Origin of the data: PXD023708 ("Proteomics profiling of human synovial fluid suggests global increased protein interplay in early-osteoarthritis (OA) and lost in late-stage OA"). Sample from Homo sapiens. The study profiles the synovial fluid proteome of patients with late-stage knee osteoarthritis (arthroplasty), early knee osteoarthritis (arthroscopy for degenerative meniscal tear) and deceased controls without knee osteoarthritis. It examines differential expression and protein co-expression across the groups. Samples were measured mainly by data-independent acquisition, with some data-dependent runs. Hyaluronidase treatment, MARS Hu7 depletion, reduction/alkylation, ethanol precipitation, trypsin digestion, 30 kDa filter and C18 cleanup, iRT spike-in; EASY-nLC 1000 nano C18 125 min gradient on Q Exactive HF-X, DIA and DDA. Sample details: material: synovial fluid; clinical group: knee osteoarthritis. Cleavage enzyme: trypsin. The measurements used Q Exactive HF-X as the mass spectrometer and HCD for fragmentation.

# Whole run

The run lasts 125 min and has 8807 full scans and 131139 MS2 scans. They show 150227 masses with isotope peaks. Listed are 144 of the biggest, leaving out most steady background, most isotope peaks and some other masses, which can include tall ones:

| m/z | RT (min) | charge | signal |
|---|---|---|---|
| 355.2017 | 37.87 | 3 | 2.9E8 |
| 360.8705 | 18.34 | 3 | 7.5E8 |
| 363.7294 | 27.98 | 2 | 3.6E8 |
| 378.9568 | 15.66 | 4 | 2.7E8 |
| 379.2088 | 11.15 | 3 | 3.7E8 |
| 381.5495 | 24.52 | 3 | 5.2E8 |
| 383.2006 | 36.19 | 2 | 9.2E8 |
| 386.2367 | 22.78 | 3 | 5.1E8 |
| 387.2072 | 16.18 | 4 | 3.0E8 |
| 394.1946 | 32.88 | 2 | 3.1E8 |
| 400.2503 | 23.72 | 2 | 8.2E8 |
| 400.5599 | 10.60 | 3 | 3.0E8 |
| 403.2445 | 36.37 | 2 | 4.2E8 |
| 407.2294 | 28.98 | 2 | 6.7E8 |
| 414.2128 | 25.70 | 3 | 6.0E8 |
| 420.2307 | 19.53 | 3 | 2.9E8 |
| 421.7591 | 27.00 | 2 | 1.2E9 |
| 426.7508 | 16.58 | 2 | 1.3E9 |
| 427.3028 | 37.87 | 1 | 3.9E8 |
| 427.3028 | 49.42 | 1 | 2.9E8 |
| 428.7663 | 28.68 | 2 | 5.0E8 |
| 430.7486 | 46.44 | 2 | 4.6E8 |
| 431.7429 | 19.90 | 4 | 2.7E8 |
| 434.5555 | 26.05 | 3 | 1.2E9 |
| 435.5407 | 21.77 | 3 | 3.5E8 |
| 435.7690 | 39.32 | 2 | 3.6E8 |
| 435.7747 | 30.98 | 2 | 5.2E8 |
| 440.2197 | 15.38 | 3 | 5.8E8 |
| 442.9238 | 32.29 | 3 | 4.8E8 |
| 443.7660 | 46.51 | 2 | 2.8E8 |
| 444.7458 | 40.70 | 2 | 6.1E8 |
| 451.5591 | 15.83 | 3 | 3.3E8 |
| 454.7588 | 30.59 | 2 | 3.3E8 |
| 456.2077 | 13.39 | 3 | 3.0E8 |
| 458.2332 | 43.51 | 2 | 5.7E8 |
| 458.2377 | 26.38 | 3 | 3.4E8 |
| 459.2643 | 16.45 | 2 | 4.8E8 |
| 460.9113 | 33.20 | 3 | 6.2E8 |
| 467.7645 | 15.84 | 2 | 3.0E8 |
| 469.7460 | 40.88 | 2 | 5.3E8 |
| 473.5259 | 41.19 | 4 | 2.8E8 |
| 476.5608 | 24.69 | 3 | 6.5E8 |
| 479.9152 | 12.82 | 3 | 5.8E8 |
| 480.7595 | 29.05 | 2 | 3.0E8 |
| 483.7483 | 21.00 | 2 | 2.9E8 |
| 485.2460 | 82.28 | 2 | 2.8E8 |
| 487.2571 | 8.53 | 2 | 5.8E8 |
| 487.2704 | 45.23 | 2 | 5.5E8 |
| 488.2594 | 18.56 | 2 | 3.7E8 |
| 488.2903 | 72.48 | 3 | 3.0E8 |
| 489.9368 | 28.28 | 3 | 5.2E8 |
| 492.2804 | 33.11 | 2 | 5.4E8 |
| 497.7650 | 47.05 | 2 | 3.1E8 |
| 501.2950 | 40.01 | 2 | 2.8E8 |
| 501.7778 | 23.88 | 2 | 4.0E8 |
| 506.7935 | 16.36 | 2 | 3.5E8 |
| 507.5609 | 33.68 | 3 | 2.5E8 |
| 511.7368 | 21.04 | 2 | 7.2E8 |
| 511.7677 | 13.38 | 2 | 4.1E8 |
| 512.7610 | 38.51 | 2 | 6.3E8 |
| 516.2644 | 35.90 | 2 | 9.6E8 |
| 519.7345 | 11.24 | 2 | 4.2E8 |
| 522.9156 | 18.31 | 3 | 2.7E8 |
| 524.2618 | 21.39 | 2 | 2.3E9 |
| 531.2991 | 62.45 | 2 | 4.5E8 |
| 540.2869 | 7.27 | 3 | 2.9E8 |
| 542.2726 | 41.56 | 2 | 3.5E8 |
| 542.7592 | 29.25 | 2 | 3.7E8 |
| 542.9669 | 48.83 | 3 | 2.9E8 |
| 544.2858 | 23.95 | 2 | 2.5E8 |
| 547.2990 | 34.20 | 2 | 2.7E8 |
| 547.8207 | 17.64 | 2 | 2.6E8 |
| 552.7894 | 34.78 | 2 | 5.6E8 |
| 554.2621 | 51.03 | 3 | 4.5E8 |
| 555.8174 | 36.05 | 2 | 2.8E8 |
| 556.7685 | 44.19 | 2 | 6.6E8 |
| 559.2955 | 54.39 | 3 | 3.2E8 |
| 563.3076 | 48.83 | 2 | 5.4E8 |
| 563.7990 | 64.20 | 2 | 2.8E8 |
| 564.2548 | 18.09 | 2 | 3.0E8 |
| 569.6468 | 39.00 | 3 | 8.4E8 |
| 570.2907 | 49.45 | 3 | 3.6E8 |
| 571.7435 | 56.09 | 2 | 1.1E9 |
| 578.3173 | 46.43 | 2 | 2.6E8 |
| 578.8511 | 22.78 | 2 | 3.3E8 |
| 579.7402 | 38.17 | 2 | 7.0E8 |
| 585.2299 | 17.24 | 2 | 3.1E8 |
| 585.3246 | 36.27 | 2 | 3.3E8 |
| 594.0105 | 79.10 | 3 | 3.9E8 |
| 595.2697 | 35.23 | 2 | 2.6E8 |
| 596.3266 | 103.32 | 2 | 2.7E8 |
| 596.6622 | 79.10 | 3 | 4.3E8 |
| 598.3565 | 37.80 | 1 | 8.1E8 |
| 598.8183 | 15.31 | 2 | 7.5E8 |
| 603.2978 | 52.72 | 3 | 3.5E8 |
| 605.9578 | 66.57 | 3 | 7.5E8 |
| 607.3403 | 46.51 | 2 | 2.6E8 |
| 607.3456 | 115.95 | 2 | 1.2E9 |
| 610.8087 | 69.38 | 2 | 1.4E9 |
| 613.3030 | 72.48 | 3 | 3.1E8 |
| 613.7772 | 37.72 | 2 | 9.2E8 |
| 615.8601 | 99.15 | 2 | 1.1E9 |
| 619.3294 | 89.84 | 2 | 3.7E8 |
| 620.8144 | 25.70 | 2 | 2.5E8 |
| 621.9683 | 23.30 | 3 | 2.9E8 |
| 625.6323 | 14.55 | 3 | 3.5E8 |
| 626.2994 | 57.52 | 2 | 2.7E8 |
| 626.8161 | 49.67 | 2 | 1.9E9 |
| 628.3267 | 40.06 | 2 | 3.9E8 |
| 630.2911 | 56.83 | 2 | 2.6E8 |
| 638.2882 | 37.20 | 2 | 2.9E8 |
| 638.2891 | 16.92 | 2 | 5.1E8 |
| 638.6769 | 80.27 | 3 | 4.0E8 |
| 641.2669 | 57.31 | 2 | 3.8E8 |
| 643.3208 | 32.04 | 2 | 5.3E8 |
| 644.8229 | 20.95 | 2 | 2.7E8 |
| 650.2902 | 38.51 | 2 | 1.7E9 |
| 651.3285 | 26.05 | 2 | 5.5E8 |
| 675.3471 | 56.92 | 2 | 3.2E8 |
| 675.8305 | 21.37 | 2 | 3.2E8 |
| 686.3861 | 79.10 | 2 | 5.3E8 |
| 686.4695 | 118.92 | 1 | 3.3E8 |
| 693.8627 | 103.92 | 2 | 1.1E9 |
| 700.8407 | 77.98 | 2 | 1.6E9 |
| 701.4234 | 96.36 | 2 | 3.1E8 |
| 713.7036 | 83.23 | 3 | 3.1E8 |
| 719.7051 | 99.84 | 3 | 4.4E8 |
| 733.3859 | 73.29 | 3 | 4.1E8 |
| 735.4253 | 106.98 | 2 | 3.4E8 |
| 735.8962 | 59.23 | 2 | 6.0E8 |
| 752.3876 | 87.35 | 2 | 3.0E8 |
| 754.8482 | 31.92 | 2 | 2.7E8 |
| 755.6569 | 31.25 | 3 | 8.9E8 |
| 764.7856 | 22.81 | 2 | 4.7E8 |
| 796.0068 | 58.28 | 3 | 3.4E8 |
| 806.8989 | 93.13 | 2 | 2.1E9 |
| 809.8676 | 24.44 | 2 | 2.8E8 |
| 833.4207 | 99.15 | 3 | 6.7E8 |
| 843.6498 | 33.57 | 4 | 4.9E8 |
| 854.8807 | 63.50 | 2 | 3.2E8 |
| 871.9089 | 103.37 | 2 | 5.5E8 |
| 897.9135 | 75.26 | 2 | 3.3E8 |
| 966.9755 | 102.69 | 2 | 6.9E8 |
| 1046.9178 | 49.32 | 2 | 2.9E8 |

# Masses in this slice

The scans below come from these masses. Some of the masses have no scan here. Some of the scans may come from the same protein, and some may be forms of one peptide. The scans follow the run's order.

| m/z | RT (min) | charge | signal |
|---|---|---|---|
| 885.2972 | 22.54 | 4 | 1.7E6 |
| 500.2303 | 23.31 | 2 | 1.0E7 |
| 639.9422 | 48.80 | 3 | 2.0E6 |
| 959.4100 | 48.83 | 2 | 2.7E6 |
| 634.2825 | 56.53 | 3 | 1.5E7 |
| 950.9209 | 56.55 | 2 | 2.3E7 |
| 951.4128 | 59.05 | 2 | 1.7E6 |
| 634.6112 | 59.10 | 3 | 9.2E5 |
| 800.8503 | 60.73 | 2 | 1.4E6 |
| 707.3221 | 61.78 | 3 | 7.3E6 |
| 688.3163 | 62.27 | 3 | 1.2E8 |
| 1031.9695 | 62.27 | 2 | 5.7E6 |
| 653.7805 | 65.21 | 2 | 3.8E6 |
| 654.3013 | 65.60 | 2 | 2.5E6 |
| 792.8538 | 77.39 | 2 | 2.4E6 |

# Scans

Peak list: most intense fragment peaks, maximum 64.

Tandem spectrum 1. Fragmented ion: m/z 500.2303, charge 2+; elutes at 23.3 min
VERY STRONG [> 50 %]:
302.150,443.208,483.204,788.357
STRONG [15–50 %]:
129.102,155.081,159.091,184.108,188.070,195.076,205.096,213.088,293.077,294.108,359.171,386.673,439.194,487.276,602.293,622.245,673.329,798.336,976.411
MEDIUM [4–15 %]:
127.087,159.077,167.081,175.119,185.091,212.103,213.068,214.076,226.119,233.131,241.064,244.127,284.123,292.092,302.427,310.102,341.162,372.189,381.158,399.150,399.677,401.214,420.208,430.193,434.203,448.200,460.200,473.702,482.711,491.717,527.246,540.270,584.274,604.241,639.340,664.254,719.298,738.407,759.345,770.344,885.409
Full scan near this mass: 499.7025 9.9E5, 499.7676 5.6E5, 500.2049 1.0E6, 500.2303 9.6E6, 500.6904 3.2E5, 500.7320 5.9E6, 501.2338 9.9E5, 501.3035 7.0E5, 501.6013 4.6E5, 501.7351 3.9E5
Peak labels:
y1 +W: 205.096
y2 +P: 302.150
y3 +G: 359.171
y5 +DK: 602.293
y6 +A: 673.329
y7 +D: 788.357
y8 +P: 885.409
y8 2+: 443.208
b2 +NP: 212.103
y3-H2O: 341.162
y7-H2O: 770.344
y8-H2O 2+: 434.203
b2-NH3: 195.076
b3-NH3: 310.102
a2: 184.108
p-NH3 2+: 491.717
internal GP-CO: 127.087
internal GP: 155.081
internal PD-CO: 185.091
internal PD: 213.088
internal DK: 244.127
internal PDA: 284.123
internal ADKG: 372.189
internal PDAD: 399.150
internal DADK: 430.193
internal PDADK: 527.246
W immonium: 159.091
Putative peptide: NPDADKGPW (prob. 99%)
From: Plasminogen (PLG, P00747)

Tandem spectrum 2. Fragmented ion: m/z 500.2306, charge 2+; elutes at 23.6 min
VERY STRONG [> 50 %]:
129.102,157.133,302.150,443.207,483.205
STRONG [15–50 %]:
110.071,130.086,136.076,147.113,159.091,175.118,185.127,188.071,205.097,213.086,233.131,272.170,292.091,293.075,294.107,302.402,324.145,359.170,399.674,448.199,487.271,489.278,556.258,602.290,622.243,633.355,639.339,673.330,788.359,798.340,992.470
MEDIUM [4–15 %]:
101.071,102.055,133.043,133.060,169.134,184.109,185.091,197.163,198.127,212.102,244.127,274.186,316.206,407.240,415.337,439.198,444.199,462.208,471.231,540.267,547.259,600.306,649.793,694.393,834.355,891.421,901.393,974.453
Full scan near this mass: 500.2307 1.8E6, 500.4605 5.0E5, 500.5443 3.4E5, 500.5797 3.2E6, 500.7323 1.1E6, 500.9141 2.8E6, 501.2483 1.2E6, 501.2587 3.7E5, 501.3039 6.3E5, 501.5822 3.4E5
The same precursor as scan 1 and at about the same time. The peaks in common include scan 1's b2, y1, y2, y3, y5, y6, y7 and y8 2+.
Peak labels:
y1 +W: 205.097
y2 +P: 302.150
y3 +G: 359.170
y4 +K: 487.271
y5 +D: 602.290
y6 +A: 673.330
y7 +D: 788.359
y8 2+ +P: 443.207
b2 +NP: 212.102
a2: 184.109
W immonium: 159.091
Putative peptide: NPDADKGPW (prob. 99%)
From: Plasminogen (PLG, P00747)

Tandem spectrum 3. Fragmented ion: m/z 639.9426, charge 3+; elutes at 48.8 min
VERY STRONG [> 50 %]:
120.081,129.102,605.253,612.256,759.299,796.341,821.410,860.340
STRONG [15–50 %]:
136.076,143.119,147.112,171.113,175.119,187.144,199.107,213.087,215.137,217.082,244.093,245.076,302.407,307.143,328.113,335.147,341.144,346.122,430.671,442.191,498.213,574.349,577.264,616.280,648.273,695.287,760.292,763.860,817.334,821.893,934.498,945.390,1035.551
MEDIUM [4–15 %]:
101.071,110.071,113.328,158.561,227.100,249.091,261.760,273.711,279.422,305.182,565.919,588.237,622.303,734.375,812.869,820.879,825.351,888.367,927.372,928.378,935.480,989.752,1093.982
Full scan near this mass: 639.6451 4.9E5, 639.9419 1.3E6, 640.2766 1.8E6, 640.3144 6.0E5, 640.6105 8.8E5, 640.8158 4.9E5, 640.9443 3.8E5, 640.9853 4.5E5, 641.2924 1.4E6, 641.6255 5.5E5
Peak labels:
y1 +R: 175.119
y2 +C[Carbamidomethyl]: 335.147
y3 +Y: 498.213
y4 +N: 612.256
y5 +M[Oxidation]: 759.299
y6 +T: 860.340
y6 2+: 430.671
b2 +TP: 199.107
b4 +EN: 442.191
b5 +Y: 605.253
b7 +PN[Deamidated]: 817.334
b8 +A: 888.367
b9 +G: 945.390
y5-CH4SO: 695.287
y6-CH4SO: 796.341
y11-H2O 2+: 648.273
b5-NH3: 588.237
b9-H2O: 927.372
b9-NH3: 928.378
a2: 171.113
a5: 577.264
internal N[Deamidated]AG: 244.093
internal PEN: 341.144
Y immonium: 136.076
Putative peptide: TPENYPN[Deamidated]AGLTM[Oxidation]NYC[Carbamidomethyl]R (prob. 95%)
From: Plasminogen (PLG, P00747)

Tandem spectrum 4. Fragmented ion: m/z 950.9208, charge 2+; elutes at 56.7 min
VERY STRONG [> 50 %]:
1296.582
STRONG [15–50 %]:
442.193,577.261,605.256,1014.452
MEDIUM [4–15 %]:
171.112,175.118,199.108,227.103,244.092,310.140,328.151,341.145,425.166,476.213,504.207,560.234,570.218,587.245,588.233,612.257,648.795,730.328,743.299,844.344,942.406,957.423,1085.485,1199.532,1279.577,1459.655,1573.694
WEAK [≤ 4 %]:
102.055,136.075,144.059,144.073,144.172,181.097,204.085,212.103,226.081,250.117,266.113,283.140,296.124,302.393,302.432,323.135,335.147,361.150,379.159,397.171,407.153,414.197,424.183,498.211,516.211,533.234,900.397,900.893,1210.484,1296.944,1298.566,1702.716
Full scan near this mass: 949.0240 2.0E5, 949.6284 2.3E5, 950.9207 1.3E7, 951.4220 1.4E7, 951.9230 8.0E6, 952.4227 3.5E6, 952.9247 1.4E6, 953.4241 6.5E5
Relative to scan 3, this peptide measures about 16.98 Da lighter. Recurring here: that scan's b2, b4, b5, y1, y2, y3 and y4.
Peak labels:
y1 +R: 175.118
y2 +C[Carbamidomethyl]: 335.147
y3 +Y: 498.211
y4 +N: 612.257
y5 +M: 743.299
y6 +T: 844.344
y7 +L: 957.423
y8 +G: 1014.452
y9 +A: 1085.485
y10 +N: 1199.532
y11 +P: 1296.582
y11 2+: 648.795
y12 +Y: 1459.655
y12 2+: 730.328
y13 +N: 1573.694
y14 +E: 1702.716
y15 2+ +P: 900.397
b2 +TP: 199.108
b3 +E: 328.151
b4 +N: 442.193
b5 +Y: 605.256
b2-H2O: 181.097
b3-H2O: 310.140
b4-H2O: 424.183
b4-NH3: 425.166
b5-H2O: 587.245
b5-NH3: 588.233
a2: 171.112
a4: 414.197
a5: 577.261
p-NH3 2+: 942.406
internal PN: 212.103
internal EN-H2O: 226.081
internal PE: 227.103
internal EN: 244.092
internal PNA: 283.140
internal PEN-H2O: 323.135
internal PEN: 341.145
internal ENY: 407.153
internal PENY: 504.207
E immonium: 102.055
Y immonium: 136.075
y15 2+ isotope: 900.893
Putative peptide: TPENYPNAGLTMNYC[Carbamidomethyl]R (prob. 99%)
From: Plasminogen (PLG, P00747)

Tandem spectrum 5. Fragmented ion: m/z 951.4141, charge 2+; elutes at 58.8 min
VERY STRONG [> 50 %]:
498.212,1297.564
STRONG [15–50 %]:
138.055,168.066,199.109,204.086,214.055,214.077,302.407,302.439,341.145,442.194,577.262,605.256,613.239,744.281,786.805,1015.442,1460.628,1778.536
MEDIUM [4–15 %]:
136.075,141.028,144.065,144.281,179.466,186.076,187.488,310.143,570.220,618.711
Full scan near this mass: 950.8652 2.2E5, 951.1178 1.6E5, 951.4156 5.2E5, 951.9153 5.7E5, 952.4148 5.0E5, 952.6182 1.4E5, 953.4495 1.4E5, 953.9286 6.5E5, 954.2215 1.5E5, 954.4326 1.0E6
Against scan 4, this peptide measures about 0.99 Da heavier. Shared peaks include scan 4's b2, b4, b5 and y3. Shifted by that mass: that scan's y4 to 613.239, y5 to 744.281, y11 to 1297.564, y12 to 1460.628.
Peak labels:
y3 +YC[Carbamidomethyl]R: 498.212
y4 +N[Deamidated]: 613.239
y5 +M: 744.281
y11: 1297.564
y12 +Y: 1460.628
b2 +TP: 199.109
b4 +EN: 442.194
b5 +Y: 605.256
b3-H2O: 310.143
a5: 577.262
internal PEN: 341.145
Y immonium: 136.075
Putative peptide: TPENYPNAGLTMN[Deamidated]YC[Carbamidomethyl]R (prob. 90%)
From: Plasminogen (PLG, P00747)

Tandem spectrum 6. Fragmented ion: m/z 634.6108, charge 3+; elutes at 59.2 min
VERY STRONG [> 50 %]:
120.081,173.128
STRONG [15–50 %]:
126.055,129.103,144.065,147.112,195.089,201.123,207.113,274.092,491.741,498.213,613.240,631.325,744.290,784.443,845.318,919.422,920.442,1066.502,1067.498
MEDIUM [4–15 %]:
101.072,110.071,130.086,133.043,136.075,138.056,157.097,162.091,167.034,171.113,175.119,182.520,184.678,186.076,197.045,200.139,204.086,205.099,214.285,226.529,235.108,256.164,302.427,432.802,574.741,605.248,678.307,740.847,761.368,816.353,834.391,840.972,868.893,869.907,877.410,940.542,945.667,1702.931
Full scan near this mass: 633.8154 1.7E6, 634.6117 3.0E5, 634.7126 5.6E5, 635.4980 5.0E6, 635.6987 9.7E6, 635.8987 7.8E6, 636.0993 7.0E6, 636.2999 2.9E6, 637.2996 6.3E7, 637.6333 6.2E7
Against scan 4, this peptide measures about 0.98 Da heavier. Recurring here: that scan's y1 and y3. Moved by the same mass: that scan's y4 to 613.240.
Peak labels:
y1 +R: 175.119
y3 +YC[Carbamidomethyl]: 498.213
y4 +N[Deamidated]: 613.240
b7: 816.353
a2: 171.113
C(cam) immonium: 133.043
Y immonium: 136.075
Putative peptide: TPENYPNAGLTMN[Deamidated]YC[Carbamidomethyl]R (prob. 90%)
From: Plasminogen (PLG, P00747)

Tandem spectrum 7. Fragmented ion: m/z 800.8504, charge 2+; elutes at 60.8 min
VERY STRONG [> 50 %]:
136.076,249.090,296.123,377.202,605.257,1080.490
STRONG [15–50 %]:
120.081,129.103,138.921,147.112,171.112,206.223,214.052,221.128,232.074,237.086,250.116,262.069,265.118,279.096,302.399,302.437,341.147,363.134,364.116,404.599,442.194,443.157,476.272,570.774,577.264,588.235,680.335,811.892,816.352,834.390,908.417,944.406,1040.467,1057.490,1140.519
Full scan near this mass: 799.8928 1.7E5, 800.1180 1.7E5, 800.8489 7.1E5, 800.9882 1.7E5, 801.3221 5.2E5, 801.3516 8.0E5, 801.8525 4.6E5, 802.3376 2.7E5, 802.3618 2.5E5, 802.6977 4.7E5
Compared with scan 4, the neutral mass is about 300.14 Da lighter. Recurring here: that scan's b4 and b5. Shifted by that mass: that scan's y5 to 443.157 (y3 here).
Peak labels:
y2 +NY: 296.123
y3 +M[Oxidation]: 443.157
b4: 442.194
b5 +Y: 605.257
b7 +PN: 816.352
b9 +AG: 944.406
b10 +L: 1057.490
y2-NH3: 279.096
b5-NH3: 588.235
b10-NH3: 1040.467
b11-H2O: 1140.519
a2: 171.112
a5: 577.264
internal PEN: 341.147
internal TM[Oxidation]N: 363.134
Y immonium: 136.076
Putative peptide: TPENYPNAGLTM[Oxidation]NY (prob. 99%)
From: Plasminogen (PLG, P00747)

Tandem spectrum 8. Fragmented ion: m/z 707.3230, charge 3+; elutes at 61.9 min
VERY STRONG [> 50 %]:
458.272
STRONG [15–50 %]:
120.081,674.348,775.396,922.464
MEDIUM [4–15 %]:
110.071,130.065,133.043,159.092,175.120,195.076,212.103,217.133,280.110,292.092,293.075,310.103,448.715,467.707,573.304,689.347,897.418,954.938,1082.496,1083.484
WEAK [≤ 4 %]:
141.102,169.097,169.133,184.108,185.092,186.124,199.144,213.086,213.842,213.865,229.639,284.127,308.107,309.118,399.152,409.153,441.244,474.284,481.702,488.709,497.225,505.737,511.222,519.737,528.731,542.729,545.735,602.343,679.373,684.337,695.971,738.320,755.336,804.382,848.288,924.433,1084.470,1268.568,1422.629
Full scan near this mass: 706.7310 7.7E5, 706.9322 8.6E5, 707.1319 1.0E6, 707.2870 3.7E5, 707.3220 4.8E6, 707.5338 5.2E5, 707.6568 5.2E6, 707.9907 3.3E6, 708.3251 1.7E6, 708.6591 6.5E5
Peak labels:
y1 +R: 175.120
y4 +PSV: 458.272
y4 2+: 229.639
y5 +D: 573.304
y6 +T: 674.348
y7 +T: 775.396
y8 +F: 922.464
y9 +C[Carbamidomethyl]: 1082.496
y10 +W: 1268.568
y13 2+ +K[Carbamidomethyl]GP: 804.382
y15 2+ +AD: 897.418
y16 2+ +D: 954.938
b2 +NP: 212.103
b7: 755.336
b9 2+ +PW: 519.737
y4-NH3: 441.244
b2-NH3: 195.076
b3-H2O: 309.118
b3-NH3: 310.103
b9-NH3 2+: 511.222
a2: 184.108
internal PS: 185.092
internal PD: 213.086
internal C[Carbamidomethyl]F-CO: 280.110
internal PDA: 284.127
internal C[Carbamidomethyl]F: 308.107
internal PDAD: 399.152
internal C[Carbamidomethyl]FT: 409.153
F immonium: 120.081
C(cam) immonium: 133.043
W immonium: 159.092
Putative peptide: NPDADK[Carbamidomethyl]GPWC[Carbamidomethyl]FTTDPSVR (prob. 75%); alternatively other (prob. 25%)
From: Plasminogen (PLG, P00747), if the peptide is right

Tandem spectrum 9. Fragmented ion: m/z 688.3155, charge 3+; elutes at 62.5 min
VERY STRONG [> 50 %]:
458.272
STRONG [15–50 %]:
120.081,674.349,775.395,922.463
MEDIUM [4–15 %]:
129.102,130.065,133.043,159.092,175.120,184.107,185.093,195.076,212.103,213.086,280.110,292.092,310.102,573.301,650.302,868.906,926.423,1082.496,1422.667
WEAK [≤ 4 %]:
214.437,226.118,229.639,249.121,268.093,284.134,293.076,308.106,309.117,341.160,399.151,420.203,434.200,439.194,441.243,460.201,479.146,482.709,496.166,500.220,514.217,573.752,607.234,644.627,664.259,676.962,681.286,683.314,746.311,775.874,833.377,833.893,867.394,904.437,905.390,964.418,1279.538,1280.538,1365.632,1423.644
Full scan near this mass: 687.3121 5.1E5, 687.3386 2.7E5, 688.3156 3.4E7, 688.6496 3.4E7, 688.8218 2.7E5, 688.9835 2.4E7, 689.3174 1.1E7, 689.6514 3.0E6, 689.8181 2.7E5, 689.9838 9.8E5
Relative to scan 2, this peptide measures about 1063.48 Da heavier. Shared peaks include that scan's b2. Shifted by that mass: scan 2's y2 to 1365.632 (y11 here), y3 to 1422.667 (y12 here).
Peak labels:
y1 +R: 175.120
y4 +PSV: 458.272
y4 2+: 229.639
y5 +D: 573.301
y6 +T: 674.349
y7 +T: 775.395
y8 +F: 922.463
y9 +C[Carbamidomethyl]: 1082.496
y11 +PW: 1365.632
y11 2+: 683.314
y12 +G: 1422.667
y13 2+ +K: 775.874
y14 2+ +D: 833.377
y15 2+ +A: 868.906
y16 2+ +D: 926.423
y17 3+ +P: 650.302
b2 +NP: 212.103
y4-NH3: 441.243
b2-NH3: 195.076
b3-H2O: 309.117
b3-NH3: 310.102
b5-NH3: 496.166
b7-NH3: 681.286
b9-NH3: 964.418
b9-NH3 2+: 482.709
a2: 184.107
internal PS: 185.093
internal PD: 213.086
internal FT: 249.121
internal C[Carbamidomethyl]F-CO: 280.110
internal C[Carbamidomethyl]F: 308.106
internal GPW: 341.160
internal PDAD: 399.151
F immonium: 120.081
C(cam) immonium: 133.043
W immonium: 159.092
Putative peptide: NPDADKGPWC[Carbamidomethyl]FTTDPSVR (prob. 99%)
From: Plasminogen (PLG, P00747)

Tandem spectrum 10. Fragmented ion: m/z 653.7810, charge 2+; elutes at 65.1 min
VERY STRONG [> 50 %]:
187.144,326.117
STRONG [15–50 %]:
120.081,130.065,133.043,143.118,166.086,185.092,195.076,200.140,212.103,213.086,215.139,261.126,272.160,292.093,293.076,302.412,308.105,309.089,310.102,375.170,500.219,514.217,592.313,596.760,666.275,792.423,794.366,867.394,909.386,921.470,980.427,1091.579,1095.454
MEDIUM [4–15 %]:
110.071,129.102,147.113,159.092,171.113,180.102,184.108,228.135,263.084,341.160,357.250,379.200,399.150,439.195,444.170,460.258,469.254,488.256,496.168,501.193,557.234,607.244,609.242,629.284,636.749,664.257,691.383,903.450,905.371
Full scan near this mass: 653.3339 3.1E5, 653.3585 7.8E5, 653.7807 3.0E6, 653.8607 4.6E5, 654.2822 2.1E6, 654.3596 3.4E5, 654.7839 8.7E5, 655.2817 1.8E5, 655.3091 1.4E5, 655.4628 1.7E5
Against scan 2, this peptide measures about 307.10 Da heavier. Shared peaks include scan 2's b2. Moved by the same mass: that scan's y2 to 609.242 (y4 here), y3 to 666.275 (y5 here), y4 to 794.366 (y6 here), y5 to 909.386 (y7 here), y6 to 980.427 (y8 here).
Peak labels:
y1 +F: 166.086
y2 +C[Carbamidomethyl]: 326.117
y4 +PW: 609.242
y5 +G: 666.275
y6 +K: 794.366
y7 +D: 909.386
y8 +A: 980.427
y9 +D: 1095.454
y10 2+ +P: 596.760
b2 +NP: 212.103
y2-H2O: 308.105
b2-NH3: 195.076
b3-NH3: 310.102
b5-NH3: 496.168
a2: 184.108
internal GPW: 341.160
internal PDAD: 399.150
internal PWC[Carbamidomethyl]: 444.170
internal KGPW: 469.254
internal GPWC[Carbamidomethyl]: 501.193
F immonium: 120.081
C(cam) immonium: 133.043
W immonium: 159.092
Putative peptide: NPDADKGPWC[Carbamidomethyl]F (prob. 99%)
From: Plasminogen (PLG, P00747)

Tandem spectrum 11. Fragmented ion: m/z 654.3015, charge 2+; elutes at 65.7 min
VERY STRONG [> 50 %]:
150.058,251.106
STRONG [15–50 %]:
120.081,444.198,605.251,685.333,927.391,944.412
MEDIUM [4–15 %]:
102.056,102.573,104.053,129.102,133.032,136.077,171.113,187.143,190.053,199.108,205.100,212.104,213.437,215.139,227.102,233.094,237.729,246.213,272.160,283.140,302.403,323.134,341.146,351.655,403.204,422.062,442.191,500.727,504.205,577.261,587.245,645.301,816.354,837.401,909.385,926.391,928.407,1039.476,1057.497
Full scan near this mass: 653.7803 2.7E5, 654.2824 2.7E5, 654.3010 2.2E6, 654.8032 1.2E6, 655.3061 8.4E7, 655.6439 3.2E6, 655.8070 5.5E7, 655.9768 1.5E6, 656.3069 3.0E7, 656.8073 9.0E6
Against scan 4, the neutral mass is about 593.24 Da lighter. The peaks in common include that scan's b2, b4 and b5. Shifted by that mass: that scan's y5 to 150.058 (y1 here), y6 to 251.106 (y2 here).
Peak labels:
y1 +M: 150.058
y2 +T: 251.106
b2 +TP: 199.108
b4 +EN: 442.191
b5 +Y: 605.251
b7 +PN: 816.354
b9 +AG: 944.412
b10 +L: 1057.497
y2-H2O: 233.094
y4-H2O: 403.204
y7-H2O: 685.333
b5-H2O: 587.245
b9-NH3: 927.391
b10-H2O: 1039.476
a2: 171.113
a5: 577.261
p-H2O 2+: 645.301
internal LT-CO: 187.143
internal PN: 212.104
internal LT: 215.139
internal PE: 227.102
internal GLT: 272.160
internal PNA: 283.140
internal PEN-H2O: 323.134
internal PEN: 341.146
internal PENY: 504.205
E immonium: 102.056
M immonium: 104.053
Y immonium: 136.077
Putative peptide: TPENYPNAGLTM (prob. 99%)
From: Plasminogen (PLG, P00747)

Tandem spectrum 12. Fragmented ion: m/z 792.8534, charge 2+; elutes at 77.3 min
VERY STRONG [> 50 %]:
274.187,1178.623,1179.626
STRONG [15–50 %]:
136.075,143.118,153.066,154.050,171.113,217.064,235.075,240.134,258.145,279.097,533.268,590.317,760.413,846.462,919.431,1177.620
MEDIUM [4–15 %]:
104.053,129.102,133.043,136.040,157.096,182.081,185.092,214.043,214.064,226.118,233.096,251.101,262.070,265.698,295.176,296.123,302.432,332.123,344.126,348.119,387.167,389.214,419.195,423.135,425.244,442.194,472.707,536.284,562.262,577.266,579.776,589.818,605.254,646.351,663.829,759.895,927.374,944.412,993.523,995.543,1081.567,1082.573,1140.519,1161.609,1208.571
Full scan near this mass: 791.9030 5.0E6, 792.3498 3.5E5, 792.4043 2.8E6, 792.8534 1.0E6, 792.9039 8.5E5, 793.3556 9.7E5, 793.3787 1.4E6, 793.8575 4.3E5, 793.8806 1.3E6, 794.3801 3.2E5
Compared with scan 7, the neutral mass is about 15.99 Da lighter. The peaks in common include that scan's b4, b5, b9 and y2.
Peak labels:
y1 +Y: 182.081
y2 +N: 296.123
b4: 442.194
b5 +Y: 605.254
b9: 944.412
y2-NH3: 279.097
b9-NH3: 927.374
b11-H2O: 1140.519
a2: 171.113
M immonium: 104.053
Y immonium: 136.075
Putative peptide: TPENYPNAGLTMNY (prob. 90%)
From: Plasminogen (PLG, P00747)

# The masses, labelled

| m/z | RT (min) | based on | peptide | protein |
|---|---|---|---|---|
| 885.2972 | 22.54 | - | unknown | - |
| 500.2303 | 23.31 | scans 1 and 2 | NPDADKGPW | PLG |
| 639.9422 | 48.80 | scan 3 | TPENYPN[Deamidated]AGLTM[Oxidation]NYC[Carbamidomethyl]R | PLG |
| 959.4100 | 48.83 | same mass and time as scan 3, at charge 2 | TPENYPN[Deamidated]AGLTM[Oxidation]NYC[Carbamidomethyl]R | PLG |
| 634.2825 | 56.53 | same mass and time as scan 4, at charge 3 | TPENYPNAGLTMNYC[Carbamidomethyl]R | PLG |
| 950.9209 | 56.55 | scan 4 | TPENYPNAGLTMNYC[Carbamidomethyl]R | PLG |
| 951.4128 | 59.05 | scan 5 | TPENYPNAGLTMN[Deamidated]YC[Carbamidomethyl]R | PLG |
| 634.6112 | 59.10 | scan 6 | TPENYPNAGLTMN[Deamidated]YC[Carbamidomethyl]R | PLG |
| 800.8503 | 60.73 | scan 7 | TPENYPNAGLTM[Oxidation]NY | PLG |
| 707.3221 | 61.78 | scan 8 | NPDADK[Carbamidomethyl]GPWC[Carbamidomethyl]FTTDPSVR (uncertain) | PLG, if the peptide is right |
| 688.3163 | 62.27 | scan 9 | NPDADKGPWC[Carbamidomethyl]FTTDPSVR | PLG |
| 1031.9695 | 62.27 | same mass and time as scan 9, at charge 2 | NPDADKGPWC[Carbamidomethyl]FTTDPSVR | PLG |
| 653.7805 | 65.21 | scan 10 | NPDADKGPWC[Carbamidomethyl]F | PLG |
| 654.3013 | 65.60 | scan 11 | TPENYPNAGLTM | PLG |
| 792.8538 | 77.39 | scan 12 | TPENYPNAGLTMNY | PLG |

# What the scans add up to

- Scans 1, 2, 3, 4, 5, 6, 7, 9, 10, 11 and 12: 6 peptides of Plasminogen (PLG, P00747). These scans cover residues 412-445 of its 810 residues. Scan 8 may belong here too.